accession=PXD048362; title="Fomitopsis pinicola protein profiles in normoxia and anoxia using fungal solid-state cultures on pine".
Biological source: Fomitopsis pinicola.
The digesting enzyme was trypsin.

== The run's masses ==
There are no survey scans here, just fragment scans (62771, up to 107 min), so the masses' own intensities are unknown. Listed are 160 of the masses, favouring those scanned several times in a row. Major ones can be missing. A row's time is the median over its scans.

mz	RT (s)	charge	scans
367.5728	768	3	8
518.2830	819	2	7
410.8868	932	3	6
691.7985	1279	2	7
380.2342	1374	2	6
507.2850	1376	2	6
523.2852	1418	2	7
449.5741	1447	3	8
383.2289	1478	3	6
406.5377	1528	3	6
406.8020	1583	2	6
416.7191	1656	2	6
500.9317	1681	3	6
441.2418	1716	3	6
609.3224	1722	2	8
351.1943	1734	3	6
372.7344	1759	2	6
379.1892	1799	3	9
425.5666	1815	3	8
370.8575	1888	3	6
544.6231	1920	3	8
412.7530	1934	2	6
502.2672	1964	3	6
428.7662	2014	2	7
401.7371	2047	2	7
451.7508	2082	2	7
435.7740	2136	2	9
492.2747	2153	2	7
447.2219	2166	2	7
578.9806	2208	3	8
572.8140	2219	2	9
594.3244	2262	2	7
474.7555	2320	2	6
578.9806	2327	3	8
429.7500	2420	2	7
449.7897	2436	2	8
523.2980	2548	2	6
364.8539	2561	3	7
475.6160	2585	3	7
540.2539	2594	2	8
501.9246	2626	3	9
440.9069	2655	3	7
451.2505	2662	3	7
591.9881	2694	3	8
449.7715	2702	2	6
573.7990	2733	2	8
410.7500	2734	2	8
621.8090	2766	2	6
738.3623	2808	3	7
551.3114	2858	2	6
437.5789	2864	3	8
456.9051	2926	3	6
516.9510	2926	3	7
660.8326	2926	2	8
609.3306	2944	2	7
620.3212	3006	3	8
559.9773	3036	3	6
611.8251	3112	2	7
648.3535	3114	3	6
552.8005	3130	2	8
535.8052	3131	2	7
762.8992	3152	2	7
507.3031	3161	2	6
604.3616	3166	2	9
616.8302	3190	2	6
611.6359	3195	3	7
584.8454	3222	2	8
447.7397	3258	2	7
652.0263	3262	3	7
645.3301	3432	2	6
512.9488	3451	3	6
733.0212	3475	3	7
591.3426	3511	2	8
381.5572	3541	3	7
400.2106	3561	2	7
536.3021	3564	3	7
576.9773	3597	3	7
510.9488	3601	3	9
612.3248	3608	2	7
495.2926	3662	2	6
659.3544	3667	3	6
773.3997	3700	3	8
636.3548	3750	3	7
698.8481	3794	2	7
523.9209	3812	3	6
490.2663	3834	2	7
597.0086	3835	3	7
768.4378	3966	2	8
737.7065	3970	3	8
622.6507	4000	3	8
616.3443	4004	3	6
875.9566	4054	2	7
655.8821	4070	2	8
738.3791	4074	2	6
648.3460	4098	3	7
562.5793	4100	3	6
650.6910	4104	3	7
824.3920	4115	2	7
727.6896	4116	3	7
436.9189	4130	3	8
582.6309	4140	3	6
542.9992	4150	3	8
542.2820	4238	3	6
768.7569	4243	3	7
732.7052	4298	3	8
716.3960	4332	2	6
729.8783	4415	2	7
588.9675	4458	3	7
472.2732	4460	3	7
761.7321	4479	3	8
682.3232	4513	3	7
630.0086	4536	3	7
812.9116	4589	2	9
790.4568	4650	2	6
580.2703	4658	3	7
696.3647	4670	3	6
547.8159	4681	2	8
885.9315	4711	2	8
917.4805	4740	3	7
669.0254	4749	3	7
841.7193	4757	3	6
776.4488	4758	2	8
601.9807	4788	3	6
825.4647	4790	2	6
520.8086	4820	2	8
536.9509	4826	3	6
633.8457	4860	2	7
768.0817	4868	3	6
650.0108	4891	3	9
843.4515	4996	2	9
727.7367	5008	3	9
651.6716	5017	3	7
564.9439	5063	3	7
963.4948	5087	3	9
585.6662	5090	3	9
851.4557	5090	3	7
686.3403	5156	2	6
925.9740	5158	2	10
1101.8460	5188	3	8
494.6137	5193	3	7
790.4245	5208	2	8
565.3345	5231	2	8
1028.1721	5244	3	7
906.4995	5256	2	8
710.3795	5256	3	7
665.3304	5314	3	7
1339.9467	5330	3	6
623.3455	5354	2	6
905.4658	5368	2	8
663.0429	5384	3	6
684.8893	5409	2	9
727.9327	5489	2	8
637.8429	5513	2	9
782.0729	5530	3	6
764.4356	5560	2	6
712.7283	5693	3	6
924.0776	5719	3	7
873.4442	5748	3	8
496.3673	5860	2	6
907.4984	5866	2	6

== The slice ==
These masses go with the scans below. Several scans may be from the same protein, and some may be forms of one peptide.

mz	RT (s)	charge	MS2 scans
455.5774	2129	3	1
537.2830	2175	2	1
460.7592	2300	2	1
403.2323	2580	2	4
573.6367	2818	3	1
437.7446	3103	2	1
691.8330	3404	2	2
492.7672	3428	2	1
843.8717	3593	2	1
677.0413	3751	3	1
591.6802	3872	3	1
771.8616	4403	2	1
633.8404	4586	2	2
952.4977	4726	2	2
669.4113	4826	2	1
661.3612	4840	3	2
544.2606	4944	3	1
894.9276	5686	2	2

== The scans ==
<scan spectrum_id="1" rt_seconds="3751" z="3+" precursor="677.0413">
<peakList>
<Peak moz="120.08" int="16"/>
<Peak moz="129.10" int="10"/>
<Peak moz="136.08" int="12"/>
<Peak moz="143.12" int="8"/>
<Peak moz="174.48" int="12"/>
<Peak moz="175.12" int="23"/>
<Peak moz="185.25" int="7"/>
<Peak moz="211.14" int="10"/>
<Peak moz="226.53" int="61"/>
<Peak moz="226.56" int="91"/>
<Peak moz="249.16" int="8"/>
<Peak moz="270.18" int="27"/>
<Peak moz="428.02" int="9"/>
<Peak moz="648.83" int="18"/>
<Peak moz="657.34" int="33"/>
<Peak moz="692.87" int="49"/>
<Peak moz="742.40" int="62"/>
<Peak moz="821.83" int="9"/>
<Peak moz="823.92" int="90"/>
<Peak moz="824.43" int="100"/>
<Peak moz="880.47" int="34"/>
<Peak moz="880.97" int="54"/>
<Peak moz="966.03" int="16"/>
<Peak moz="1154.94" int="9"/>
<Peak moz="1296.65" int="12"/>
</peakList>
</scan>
Candidates: {"VGILYVAPGQREESEILR": 0.90}
Fragment ions: 824.43 is y14++ isotope, 823.92 is y14++, 742.40 is y13++, 880.97 is y15++ isotope, 692.87 is y12++, 880.47 is y15++, 657.34 is y11++, 270.18 is b3+, 175.12 is y1+, 648.83 is y11-NH3++, 136.08 is imm(Y), 1296.65 is y11-NH3+, 129.10 is a2+

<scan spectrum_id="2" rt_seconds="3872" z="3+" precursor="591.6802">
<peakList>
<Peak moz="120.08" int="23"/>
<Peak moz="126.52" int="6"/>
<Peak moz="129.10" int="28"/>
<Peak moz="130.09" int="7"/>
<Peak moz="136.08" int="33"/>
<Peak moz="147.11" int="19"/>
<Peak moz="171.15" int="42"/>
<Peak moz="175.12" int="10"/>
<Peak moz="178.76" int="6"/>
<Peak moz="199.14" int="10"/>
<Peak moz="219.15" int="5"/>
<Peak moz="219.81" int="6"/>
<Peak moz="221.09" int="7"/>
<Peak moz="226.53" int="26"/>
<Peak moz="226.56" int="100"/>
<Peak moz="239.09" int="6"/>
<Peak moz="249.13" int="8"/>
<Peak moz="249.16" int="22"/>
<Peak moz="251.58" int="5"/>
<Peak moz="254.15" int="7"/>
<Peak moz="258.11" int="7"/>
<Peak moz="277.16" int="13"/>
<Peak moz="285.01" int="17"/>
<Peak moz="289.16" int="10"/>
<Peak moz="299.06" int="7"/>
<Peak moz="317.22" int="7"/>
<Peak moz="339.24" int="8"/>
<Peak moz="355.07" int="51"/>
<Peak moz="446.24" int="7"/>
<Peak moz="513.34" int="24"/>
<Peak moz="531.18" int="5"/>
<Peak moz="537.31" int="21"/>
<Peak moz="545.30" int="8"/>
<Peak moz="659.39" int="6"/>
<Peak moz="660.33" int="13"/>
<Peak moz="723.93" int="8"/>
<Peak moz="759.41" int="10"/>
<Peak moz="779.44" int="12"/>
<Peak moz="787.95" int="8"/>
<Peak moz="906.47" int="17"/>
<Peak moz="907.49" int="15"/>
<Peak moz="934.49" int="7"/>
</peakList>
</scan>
Candidates: {"VVQEALEQHLIPVGIK": 0.90}
Fragment ions: 171.15 is a2+, 129.10 is y1-H2O+, 513.34 is y5+, 147.11 is y1+, 779.44 is y14-NH3++, 199.14 is b2+, 723.93 is y13++, 787.95 is y14++, 317.22 is y3+, 130.09 is y1-NH3+, 254.15 is int. PVG, 659.39 is y12++
Looks chimeric with: YLFVDVPSSR/2 at m/z 591.81, with 175.12 is y1+, 277.16 is b2+, 446.24 is y4+, 545.30 is y5+, 660.33 is y6+, 906.47 is y8+

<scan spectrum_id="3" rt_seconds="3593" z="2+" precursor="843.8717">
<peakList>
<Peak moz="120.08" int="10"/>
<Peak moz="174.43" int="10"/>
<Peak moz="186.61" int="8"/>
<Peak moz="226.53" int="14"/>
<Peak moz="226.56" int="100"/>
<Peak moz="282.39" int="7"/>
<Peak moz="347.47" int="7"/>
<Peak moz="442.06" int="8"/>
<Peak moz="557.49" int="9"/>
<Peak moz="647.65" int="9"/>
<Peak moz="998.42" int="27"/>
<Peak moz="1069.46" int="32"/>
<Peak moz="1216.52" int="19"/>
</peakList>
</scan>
Candidates: {"GLNDAFASDSFSDNAR": 0.60, "other": 0.40}
Fragment ions: 1069.46 is y10+, 998.42 is y9+, 1216.52 is y11+, 120.08 is imm(F)

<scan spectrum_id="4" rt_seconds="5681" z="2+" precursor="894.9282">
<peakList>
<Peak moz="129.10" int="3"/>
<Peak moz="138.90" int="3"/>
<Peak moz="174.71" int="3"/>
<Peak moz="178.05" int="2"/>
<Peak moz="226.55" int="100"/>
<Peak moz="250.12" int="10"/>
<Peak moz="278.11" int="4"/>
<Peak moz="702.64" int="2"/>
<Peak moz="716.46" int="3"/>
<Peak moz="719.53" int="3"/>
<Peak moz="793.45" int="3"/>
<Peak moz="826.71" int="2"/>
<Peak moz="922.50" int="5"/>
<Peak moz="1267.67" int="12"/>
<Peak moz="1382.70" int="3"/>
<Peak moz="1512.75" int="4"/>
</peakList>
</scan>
Candidates: {"NYEDPTFEVVSSVFR": 0.90}
Fragment ions: 1267.67 is y11+, 250.12 is a2+, 922.50 is y8+, 278.11 is b2+, 1382.70 is y12+, 793.45 is y7+

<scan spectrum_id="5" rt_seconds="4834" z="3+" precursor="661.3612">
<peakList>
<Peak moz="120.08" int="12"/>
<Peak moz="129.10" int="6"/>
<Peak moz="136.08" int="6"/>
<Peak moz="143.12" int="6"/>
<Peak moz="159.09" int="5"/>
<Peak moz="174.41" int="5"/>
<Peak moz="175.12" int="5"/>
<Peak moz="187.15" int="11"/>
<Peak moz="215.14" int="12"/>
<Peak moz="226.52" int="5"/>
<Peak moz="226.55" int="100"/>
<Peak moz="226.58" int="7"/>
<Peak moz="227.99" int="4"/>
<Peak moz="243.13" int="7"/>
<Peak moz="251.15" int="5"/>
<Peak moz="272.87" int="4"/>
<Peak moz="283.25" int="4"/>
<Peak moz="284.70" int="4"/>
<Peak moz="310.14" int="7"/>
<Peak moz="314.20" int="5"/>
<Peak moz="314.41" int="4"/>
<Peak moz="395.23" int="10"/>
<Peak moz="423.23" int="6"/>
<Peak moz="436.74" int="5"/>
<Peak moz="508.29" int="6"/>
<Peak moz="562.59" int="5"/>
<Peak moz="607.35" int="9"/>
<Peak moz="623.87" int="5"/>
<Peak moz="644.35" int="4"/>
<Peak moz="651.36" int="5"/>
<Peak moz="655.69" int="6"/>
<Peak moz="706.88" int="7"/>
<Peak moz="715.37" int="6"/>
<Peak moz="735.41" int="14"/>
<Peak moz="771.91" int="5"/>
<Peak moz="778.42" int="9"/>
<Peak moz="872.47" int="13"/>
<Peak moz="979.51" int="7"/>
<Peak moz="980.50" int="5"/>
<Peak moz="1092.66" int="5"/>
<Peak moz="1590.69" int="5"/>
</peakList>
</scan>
Candidates: {"QPTLIELSDIHQVVFSR": 0.90}
Fragment ions: 735.41 is y6+, 872.47 is y7+, 120.08 is imm(F), 778.42 is b14-H2O++, 607.35 is y5+, 979.51 is b9-H2O+, 310.14 is b3-NH3+, 508.29 is y4+, 715.37 is y12++, 655.69 is parent-NH3+++, 423.23 is b4-NH3+, 436.74 is y7++, 175.12 is y1+, 980.50 is b9-NH3+, 771.91 is y13++

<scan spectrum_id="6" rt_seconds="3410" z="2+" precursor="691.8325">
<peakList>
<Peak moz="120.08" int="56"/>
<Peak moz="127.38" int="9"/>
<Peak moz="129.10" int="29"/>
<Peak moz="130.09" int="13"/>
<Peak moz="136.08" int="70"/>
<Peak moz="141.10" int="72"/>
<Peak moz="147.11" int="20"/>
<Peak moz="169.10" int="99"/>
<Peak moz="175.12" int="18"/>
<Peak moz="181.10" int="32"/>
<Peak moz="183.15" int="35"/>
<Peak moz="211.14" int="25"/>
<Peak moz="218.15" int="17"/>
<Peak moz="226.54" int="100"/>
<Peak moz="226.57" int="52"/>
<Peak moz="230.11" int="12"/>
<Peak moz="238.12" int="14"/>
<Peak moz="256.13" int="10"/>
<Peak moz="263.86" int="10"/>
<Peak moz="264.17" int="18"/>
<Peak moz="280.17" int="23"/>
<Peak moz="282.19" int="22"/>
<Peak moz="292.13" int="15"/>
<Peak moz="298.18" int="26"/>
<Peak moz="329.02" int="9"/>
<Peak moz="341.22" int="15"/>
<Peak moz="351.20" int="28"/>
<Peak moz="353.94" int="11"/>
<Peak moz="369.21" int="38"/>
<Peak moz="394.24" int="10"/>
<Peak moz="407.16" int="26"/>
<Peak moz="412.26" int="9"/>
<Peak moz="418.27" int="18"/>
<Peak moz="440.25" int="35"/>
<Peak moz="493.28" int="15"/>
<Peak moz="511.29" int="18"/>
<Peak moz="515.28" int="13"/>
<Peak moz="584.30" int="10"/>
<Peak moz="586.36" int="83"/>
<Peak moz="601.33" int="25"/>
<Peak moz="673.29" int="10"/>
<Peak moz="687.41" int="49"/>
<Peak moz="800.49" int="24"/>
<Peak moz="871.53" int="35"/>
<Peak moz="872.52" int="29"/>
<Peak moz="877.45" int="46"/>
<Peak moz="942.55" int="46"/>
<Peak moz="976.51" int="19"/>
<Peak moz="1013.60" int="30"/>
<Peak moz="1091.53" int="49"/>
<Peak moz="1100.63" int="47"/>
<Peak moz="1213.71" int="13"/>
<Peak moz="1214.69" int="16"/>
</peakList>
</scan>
Candidates: {"YQDVFEPSEIR": 0.99}
Fragment ions: 136.08 is imm(Y), 120.08 is imm(F), 1091.53 is y9+, 877.45 is y7+, 407.16 is b3+, 601.33 is y5+, 976.51 is y8+, 175.12 is y1+, 292.13 is b2+, 584.30 is y5-NH3+

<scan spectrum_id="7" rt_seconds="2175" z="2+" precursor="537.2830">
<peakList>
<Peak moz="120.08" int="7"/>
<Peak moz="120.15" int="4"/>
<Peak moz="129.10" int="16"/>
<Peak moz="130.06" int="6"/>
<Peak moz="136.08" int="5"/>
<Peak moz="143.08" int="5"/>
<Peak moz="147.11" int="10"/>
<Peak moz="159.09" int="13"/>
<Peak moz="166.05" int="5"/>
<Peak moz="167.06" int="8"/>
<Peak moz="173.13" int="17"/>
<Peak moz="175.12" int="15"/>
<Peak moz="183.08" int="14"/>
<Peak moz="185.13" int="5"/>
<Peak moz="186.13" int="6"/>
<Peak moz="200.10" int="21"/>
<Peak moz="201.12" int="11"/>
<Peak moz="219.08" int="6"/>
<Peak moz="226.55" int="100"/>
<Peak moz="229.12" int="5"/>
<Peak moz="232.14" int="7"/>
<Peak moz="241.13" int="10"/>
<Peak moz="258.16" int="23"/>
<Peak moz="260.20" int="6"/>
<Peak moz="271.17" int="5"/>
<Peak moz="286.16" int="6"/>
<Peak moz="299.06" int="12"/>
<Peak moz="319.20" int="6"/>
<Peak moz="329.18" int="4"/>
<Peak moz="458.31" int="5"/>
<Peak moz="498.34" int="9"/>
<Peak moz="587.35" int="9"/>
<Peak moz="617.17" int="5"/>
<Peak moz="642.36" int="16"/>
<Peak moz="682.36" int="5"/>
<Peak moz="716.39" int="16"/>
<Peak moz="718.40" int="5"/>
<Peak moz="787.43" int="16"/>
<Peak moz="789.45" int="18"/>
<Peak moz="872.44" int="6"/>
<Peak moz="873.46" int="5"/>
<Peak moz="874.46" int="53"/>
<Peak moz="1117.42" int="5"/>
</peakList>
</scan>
Candidates: {"AQSAEELLGR": 0.99}
Fragment ions: 874.46 is y8+, 200.10 is b2+, 716.39 is y6+, 787.43 is y7+, 175.12 is y1+, 183.08 is b2-NH3+, 587.35 is y5+, 232.14 is y2+, 458.31 is y4+

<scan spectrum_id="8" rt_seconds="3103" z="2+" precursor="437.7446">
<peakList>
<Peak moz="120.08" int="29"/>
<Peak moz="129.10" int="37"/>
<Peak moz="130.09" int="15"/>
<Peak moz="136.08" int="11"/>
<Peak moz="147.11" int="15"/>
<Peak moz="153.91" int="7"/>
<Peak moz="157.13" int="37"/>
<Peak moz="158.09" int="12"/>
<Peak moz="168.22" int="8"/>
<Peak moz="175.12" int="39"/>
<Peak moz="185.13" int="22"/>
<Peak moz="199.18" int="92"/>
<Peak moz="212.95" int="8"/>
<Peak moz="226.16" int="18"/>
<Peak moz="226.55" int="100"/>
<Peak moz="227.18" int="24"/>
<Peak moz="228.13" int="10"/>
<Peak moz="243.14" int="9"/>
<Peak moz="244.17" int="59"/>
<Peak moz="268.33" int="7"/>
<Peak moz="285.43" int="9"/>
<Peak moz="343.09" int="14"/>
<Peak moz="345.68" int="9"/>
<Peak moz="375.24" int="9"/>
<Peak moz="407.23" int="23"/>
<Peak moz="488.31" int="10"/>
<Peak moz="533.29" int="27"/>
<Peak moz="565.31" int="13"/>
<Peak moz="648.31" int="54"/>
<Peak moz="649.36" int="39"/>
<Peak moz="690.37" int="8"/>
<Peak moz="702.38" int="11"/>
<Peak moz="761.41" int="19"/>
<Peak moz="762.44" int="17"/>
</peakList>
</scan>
Candidates: none found

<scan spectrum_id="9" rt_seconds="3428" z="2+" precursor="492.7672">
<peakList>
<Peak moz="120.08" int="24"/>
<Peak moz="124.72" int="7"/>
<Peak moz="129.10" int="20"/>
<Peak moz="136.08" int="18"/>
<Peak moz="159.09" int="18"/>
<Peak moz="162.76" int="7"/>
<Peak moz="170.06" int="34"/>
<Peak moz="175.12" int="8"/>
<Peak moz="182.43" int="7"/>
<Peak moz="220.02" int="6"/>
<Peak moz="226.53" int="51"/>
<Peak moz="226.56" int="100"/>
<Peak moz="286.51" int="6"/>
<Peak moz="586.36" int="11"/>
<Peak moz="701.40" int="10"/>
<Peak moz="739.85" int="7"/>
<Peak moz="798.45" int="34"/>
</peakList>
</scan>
Candidates: {"WPDNLIAR": 0.95}
Fragment ions: 798.45 is y7+, 159.09 is imm(W), 586.36 is y5+, 701.40 is y6+, 175.12 is y1+

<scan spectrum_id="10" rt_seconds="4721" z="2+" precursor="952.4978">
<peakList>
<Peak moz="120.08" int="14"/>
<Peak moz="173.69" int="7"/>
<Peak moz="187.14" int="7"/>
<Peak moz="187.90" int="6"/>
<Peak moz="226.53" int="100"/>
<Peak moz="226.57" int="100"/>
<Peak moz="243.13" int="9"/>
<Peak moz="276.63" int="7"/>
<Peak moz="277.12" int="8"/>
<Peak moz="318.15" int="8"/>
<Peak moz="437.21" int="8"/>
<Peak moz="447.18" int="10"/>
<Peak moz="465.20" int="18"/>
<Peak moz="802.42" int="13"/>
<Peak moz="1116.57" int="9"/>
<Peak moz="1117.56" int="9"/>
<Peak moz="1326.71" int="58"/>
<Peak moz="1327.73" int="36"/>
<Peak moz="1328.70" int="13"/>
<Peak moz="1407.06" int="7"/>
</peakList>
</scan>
Candidates: {"TSFELPLSQVANSNIAGR": 0.60, "other": 0.40}
Fragment ions: 1326.71 is y13+, 465.20 is b4+, 120.08 is imm(F), 802.42 is y8+, 447.18 is b4-H2O+, 1116.57 is y11+, 318.15 is b3-H2O+

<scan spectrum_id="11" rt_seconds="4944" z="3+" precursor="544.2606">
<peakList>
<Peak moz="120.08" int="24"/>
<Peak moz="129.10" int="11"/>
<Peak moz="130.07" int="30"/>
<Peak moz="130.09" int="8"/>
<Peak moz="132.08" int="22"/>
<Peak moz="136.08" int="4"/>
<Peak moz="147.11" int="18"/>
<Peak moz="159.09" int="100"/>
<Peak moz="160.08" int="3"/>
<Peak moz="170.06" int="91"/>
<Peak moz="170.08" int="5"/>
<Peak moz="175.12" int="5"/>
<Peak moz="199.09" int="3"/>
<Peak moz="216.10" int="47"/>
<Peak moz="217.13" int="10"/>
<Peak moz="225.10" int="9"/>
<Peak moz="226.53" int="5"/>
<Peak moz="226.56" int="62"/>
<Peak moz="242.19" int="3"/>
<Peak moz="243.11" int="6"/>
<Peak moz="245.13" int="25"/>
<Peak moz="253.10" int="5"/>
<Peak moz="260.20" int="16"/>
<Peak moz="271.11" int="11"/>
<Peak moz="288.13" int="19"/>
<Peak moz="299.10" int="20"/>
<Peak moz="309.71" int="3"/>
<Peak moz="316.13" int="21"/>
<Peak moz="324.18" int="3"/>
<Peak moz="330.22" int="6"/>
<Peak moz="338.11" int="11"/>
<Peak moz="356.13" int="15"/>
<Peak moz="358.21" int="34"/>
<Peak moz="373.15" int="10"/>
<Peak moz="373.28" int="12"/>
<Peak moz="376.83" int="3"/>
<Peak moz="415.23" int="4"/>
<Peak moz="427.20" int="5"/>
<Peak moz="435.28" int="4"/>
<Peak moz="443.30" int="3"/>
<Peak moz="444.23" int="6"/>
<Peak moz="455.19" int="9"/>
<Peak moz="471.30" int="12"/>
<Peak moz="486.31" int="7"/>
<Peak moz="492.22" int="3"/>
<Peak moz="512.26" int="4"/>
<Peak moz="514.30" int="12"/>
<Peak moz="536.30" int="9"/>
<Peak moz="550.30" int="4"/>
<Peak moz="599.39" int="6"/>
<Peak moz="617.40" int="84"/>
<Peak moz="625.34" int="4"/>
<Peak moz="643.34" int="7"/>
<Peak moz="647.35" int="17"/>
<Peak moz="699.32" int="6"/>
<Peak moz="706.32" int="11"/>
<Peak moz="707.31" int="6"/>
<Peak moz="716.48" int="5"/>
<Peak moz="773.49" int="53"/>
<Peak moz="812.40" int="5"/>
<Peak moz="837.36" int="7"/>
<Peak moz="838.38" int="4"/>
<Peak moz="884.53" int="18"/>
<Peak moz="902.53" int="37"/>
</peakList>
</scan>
Candidates: {"GRYDVDMFPDFLR": 0.90}
Fragment ions: 120.08 is imm(F), 647.35 is y5+, 706.32 is b6+, 837.36 is b7+, 175.12 is y1+, 136.08 is imm(Y), 435.28 is y3+, 550.30 is y4+, 324.18 is y5++, 492.22 is b4+
Looks chimeric with: WEGVPFILK/2 at m/z 544.81, with 147.11 is y1+, 260.20 is y2+, 316.13 is b2+, 373.15 is b3+, 373.28 is y3+, 617.40 is y5+, 716.48 is y6+, 773.49 is y7+, 902.53 is y8+

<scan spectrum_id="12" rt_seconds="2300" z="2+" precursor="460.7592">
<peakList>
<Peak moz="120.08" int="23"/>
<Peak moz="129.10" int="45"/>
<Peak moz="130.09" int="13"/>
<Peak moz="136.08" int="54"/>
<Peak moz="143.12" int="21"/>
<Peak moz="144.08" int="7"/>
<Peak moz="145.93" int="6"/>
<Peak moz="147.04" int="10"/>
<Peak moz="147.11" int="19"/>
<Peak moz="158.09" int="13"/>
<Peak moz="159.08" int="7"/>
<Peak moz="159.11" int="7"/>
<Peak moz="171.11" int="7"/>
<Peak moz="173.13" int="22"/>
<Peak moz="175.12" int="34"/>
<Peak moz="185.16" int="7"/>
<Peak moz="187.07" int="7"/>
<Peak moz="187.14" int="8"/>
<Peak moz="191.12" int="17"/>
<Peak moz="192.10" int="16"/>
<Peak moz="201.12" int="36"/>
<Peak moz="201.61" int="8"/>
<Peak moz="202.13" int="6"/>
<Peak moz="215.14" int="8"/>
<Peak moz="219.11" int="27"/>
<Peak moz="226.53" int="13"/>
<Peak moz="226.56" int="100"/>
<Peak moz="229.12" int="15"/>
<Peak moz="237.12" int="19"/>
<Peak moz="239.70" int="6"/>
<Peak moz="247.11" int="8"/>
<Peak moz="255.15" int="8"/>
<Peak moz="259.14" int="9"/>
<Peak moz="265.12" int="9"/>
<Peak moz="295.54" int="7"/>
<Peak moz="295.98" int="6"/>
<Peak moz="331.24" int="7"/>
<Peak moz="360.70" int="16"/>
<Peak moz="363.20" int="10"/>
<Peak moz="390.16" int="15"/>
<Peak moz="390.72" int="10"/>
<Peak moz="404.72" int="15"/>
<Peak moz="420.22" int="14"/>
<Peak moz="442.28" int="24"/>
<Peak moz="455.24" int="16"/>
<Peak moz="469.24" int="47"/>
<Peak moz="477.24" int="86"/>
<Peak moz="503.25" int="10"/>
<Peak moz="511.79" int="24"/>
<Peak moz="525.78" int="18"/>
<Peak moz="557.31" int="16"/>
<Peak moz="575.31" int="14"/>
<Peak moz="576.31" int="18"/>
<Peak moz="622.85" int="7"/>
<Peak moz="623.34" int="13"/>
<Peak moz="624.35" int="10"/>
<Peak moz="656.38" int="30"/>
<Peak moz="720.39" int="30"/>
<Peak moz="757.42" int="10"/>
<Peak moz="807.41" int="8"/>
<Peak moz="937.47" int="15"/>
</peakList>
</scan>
Candidates: {"ISPYELAK": 0.80, "other": 0.20}
Fragment ions: 136.08 is imm(Y), 129.10 is y1-H2O+, 201.12 is b2+, 720.39 is y6+, 173.13 is a2+, 147.11 is y1+, 360.70 is y6++, 130.09 is y1-NH3+, 623.34 is y5+, 807.41 is y7+, 331.24 is y3+

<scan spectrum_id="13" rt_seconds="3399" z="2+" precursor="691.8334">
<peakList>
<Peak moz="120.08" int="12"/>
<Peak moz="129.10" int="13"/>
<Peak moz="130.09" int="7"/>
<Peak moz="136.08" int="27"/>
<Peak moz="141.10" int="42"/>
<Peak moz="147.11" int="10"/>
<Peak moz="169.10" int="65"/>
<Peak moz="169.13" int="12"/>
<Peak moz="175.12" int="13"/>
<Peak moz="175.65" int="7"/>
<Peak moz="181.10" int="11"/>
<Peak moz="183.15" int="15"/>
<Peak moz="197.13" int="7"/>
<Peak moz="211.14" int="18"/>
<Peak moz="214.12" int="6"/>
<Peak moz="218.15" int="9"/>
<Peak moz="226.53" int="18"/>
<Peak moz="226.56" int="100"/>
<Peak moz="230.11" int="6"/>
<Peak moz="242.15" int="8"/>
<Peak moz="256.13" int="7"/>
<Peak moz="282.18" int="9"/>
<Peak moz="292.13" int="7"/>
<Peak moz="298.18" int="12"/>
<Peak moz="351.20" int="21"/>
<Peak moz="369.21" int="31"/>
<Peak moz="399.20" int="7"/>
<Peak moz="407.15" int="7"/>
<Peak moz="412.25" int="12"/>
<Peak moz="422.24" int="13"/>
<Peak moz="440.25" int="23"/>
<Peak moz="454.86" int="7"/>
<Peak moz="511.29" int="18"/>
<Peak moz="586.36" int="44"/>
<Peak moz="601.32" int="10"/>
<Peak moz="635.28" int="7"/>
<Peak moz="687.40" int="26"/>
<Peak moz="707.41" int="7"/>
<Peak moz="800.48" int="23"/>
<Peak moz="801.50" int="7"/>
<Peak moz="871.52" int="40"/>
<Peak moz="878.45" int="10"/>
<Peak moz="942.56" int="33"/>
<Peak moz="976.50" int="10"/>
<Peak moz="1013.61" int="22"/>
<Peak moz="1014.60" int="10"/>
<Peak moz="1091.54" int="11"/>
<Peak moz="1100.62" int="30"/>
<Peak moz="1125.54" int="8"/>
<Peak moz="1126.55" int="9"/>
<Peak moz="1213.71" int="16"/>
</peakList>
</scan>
The same precursor as scan 6 and at about the same time. Recurring here: that scan's b2+, b3+, y1+, y5+, y8+ and y9+.
Candidates: {"YQDVFEPSEIR": 0.90}
Fragment ions: 136.08 is imm(Y), 175.12 is y1+, 120.08 is imm(F), 1091.54 is y9+, 601.32 is y5+, 976.50 is y8+, 407.15 is b3+, 292.13 is b2+, 635.28 is b5-H2O+

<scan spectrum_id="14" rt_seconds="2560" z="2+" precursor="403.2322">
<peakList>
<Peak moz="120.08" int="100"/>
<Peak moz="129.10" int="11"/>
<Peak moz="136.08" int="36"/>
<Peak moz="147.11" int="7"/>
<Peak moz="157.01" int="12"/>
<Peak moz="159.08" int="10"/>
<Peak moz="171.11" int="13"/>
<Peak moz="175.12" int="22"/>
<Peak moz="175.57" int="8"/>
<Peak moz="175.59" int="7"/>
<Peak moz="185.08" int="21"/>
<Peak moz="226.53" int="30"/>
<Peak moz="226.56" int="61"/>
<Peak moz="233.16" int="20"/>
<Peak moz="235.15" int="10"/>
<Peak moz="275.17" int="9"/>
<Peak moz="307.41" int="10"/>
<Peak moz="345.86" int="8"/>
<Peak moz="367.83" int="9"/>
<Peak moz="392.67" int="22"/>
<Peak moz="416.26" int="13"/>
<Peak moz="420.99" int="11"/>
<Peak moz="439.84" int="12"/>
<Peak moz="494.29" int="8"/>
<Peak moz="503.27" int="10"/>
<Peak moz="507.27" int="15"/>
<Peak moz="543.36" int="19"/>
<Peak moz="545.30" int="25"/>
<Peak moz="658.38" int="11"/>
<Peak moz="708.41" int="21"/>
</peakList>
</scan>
Candidates: {"FLEGIAR": 0.70, "FLEGLAR": 0.10, "other": 0.20}
Fragment ions (top candidate): 120.08 is imm(F), 545.30 is y5+, 175.12 is y1+, 233.16 is a2+, 416.26 is y4+, 658.38 is y6+

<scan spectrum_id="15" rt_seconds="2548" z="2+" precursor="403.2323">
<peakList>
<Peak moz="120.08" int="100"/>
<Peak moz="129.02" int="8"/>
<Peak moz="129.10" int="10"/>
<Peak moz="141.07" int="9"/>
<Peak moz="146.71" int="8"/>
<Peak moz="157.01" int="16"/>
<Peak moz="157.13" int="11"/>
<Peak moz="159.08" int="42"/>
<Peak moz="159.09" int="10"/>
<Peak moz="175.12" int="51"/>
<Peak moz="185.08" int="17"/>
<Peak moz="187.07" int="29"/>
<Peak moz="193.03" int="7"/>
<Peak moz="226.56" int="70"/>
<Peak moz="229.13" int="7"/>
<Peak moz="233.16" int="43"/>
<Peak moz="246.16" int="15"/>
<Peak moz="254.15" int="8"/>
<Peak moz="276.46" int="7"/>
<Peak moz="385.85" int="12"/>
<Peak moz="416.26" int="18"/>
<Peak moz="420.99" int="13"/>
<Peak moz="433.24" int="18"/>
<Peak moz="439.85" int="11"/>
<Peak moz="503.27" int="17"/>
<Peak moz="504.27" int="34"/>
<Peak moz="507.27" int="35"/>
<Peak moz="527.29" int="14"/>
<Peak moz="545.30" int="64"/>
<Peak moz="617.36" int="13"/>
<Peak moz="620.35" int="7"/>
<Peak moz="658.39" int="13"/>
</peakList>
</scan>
Candidates: {"FLEGIAR": 0.80, "FLEGLAR": 0.15}
Fragment ions (top candidate): 120.08 is imm(F), 545.30 is y5+, 175.12 is y1+, 233.16 is a2+, 159.08 is int. EG-CO, 187.07 is int. EG, 416.26 is y4+, 246.16 is y2+, 527.29 is y5-H2O+, 658.39 is y6+, 229.13 is y2-NH3+

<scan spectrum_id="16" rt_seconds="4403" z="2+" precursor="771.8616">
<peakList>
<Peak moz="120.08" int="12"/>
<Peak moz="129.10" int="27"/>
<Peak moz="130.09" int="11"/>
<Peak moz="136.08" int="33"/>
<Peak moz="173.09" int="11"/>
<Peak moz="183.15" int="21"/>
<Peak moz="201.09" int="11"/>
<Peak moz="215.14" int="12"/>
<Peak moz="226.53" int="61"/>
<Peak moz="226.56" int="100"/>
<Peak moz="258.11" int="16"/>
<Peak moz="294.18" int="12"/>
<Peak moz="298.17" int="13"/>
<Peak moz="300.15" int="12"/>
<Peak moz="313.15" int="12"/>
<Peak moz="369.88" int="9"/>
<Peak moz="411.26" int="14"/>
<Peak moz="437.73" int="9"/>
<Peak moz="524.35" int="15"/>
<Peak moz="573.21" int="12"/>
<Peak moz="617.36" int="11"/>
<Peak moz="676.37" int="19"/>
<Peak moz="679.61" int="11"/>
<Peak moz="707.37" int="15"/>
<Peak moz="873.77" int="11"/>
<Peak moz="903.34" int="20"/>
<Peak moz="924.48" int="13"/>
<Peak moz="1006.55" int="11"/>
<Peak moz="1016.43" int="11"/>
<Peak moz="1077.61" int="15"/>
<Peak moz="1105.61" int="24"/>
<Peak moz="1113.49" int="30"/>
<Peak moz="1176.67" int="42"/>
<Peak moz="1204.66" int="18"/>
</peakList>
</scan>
Candidates: {"AEGMTEFTPIGDFK": 0.90}
Fragment ions: 129.10 is y1-H2O+, 676.37 is y6+, 258.11 is b3+, 924.48 is y8+, 120.08 is imm(F), 294.18 is y2+, 130.09 is y1-NH3+, 173.09 is a2+, 201.09 is b2+

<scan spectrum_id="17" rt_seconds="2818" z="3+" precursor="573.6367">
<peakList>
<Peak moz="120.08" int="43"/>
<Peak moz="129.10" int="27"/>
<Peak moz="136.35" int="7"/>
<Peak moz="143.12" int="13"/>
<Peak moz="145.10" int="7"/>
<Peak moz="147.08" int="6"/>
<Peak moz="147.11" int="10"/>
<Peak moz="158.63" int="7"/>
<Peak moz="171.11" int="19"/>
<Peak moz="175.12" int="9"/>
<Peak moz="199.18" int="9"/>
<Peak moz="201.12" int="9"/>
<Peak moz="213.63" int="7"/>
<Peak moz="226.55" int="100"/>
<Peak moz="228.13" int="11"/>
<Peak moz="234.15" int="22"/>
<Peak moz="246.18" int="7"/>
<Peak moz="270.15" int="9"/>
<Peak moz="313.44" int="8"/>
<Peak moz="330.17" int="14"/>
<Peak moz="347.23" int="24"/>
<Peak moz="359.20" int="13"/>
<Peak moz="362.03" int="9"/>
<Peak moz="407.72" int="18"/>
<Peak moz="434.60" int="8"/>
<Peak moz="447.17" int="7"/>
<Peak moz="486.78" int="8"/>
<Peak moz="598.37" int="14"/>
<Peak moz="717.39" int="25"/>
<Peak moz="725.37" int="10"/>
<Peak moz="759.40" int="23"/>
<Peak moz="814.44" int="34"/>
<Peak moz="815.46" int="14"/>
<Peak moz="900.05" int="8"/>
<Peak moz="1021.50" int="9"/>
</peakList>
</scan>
Candidates: {"TEVSLEFVPPSGSGGKK": 0.90}
Fragment ions: 120.08 is imm(F), 814.44 is y9+, 129.10 is y1-H2O+, 717.39 is y8+, 407.72 is y9++, 330.17 is b3+, 359.20 is y8++, 147.11 is y1+

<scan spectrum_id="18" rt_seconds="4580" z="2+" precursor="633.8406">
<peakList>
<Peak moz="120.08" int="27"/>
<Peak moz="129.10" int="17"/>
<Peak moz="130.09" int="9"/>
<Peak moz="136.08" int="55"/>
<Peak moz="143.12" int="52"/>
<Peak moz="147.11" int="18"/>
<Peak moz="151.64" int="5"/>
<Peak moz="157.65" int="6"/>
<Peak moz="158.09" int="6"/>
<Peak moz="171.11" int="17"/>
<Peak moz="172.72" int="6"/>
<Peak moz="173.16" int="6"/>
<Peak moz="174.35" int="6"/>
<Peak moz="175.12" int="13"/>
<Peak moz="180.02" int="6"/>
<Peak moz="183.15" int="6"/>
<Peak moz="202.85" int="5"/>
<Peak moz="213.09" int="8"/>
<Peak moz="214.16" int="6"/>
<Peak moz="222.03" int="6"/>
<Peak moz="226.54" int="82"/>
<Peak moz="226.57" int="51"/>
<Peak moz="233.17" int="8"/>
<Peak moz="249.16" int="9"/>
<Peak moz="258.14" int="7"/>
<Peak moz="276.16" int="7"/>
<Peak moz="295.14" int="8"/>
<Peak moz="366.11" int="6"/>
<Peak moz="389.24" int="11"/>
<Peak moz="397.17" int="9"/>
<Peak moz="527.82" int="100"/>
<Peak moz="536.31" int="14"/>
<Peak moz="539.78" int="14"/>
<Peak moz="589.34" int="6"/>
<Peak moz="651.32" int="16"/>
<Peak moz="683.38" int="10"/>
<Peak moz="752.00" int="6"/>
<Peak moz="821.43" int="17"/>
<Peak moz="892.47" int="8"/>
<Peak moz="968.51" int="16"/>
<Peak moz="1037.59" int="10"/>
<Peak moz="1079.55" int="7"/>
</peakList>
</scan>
Candidates: {"AVQGDLFFLEK": 0.99}
Fragment ions: 143.12 is a2+, 120.08 is imm(F), 147.11 is y1+, 171.11 is b2+, 129.10 is y1-H2O+, 968.51 is y8+, 536.31 is y4+, 539.78 is y9-H2O++, 389.24 is y3+, 683.38 is y5+, 130.09 is y1-NH3+, 276.16 is y2+, 1079.55 is y9-NH3+, 258.14 is y2-H2O+

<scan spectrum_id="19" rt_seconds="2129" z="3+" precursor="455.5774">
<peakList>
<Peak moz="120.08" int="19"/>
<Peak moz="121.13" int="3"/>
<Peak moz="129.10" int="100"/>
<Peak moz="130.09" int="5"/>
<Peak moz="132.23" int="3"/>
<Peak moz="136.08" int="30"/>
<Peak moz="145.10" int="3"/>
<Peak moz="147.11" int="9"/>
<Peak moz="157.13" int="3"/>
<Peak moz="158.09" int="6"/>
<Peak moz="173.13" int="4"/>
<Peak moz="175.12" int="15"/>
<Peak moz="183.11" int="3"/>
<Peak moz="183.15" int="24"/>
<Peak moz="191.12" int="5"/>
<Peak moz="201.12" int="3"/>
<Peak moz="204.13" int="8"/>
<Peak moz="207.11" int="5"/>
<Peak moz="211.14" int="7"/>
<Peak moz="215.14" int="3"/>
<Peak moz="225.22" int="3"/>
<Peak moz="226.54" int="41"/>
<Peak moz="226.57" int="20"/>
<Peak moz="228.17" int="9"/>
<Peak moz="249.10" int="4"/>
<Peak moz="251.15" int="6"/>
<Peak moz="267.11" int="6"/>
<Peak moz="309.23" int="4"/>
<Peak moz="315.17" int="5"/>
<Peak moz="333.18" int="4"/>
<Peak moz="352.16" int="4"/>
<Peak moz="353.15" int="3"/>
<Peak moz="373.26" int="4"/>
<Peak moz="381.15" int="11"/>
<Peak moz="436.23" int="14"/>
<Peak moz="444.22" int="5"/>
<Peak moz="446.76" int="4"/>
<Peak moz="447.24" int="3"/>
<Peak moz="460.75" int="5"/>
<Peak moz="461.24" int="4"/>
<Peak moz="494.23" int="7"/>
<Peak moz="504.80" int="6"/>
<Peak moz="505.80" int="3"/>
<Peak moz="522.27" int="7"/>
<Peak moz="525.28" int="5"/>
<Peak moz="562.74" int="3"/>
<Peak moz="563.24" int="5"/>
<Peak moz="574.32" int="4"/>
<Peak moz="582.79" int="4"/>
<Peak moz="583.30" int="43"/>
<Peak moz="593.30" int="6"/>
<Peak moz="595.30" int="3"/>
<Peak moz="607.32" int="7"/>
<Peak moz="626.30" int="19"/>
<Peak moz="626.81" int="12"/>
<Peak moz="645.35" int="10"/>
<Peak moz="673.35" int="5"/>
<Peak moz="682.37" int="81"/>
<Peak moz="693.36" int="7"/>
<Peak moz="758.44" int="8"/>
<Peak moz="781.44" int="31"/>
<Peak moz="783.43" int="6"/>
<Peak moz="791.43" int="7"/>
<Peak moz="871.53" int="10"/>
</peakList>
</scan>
Candidates: not identified
Some peaks fit a peptide that may have been co-isolated: INEHIIALQEGK/3 at m/z 455.59, with 147.11 is y1+, 204.13 is y2+, 333.18 is y3+, 461.24 is y4+, 494.23 is b4+, 574.32 is y5+, 607.32 is b5+, 645.35 is y6+, 758.44 is y7+, 871.53 is y8+

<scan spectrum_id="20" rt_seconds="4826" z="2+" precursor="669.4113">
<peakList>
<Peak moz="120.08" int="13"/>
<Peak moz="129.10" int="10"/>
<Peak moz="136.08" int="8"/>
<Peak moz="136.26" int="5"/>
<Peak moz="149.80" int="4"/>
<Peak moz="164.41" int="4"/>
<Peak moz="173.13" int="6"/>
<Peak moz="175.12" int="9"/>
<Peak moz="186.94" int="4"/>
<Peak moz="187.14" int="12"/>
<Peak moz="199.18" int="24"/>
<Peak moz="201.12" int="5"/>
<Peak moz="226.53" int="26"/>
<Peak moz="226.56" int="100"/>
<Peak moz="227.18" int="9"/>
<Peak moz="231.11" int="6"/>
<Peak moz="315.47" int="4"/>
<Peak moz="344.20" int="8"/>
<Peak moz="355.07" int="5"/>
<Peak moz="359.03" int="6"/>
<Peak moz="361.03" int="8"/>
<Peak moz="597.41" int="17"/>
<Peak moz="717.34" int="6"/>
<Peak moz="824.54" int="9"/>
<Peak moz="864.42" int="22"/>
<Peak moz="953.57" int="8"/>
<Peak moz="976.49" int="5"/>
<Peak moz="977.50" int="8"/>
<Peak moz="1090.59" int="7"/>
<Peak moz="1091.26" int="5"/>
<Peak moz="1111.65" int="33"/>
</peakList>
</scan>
Candidates: {"LISAENLPLLVR": 0.90}
Fragment ions: 1111.65 is y10+, 199.18 is a2+, 597.41 is y5+, 824.54 is y7+, 227.18 is b2+, 175.12 is y1+, 953.57 is y8+

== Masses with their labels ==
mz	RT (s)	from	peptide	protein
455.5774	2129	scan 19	not assigned	-
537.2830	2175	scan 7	AQSAEELLGR	Transcription elongation factor Spt6 (S8E185)
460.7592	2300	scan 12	ISPYELAK (uncertain)	Transcription elongation factor Spt6 (S8E185), if the peptide is right
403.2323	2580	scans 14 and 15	FLEGIAR (I or L uncertain)	Rap-GAP domain-containing protein (S8DVZ4)
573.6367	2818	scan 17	TEVSLEFVPPSGSGGKK	FACT complex subunit POB3 (S8E236)
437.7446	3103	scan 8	not assigned	-
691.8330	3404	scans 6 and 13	YQDVFEPSEIR	Transcription elongation factor Spt6 (S8E185)
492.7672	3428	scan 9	WPDNLIAR	Rap-GAP domain-containing protein (S8DVZ4)
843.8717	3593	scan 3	GLNDAFASDSFSDNAR (uncertain)	Transcription elongation factor Spt6 (S8E185), if the peptide is right
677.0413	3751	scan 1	VGILYVAPGQREESEILR	Rap-GAP domain-containing protein (S8DVZ4)
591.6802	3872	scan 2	VVQEALEQHLIPVGIK	Transcription elongation factor Spt6 (S8E185)
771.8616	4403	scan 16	AEGMTEFTPIGDFK	Rap-GAP domain-containing protein (S8DVZ4)
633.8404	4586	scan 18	AVQGDLFFLEK	FACT complex subunit POB3 (S8E236)
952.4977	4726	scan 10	TSFELPLSQVANSNIAGR (uncertain)	FACT complex subunit POB3 (S8E236), if the peptide is right
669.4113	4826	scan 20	LISAENLPLLVR	Rap-GAP domain-containing protein (S8DVZ4)
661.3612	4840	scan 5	QPTLIELSDIHQVVFSR	FACT complex subunit POB3 (S8E236)
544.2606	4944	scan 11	GRYDVDMFPDFLR	FACT complex subunit POB3 (S8E236)
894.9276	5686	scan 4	NYEDPTFEVVSSVFR	FACT complex subunit POB3 (S8E236)

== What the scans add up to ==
- Scans 1, 9, 14, 15, 16 and 20: 5 peptides of Rap-GAP domain-containing protein (FOMPIDRAFT_1166653, S8DVZ4, Fomitopsis schrenkii). These scans cover residues 1229-1236, 1638-1655, 1666-1672 and 1788-1813 of its 1883 residues.
- Scans 2, 6, 7 and 13: 3 peptides of Transcription elongation factor Spt6 (FOMPIDRAFT_1024572, S8E185, Fomitopsis schrenkii). These scans cover residues 276-286, 561-570 and 690-705 of its 1559 residues. Scans 3 and 12 may belong here too.
- Scans 4, 5, 11, 17 and 18: 5 peptides of FACT complex subunit POB3 (FOMPIDRAFT_1128358, S8E236, Fomitopsis schrenkii). These scans cover residues 142-158, 233-245, 323-337, 365-375 and 383-399 of its 616 residues. Scan 10 may belong here too.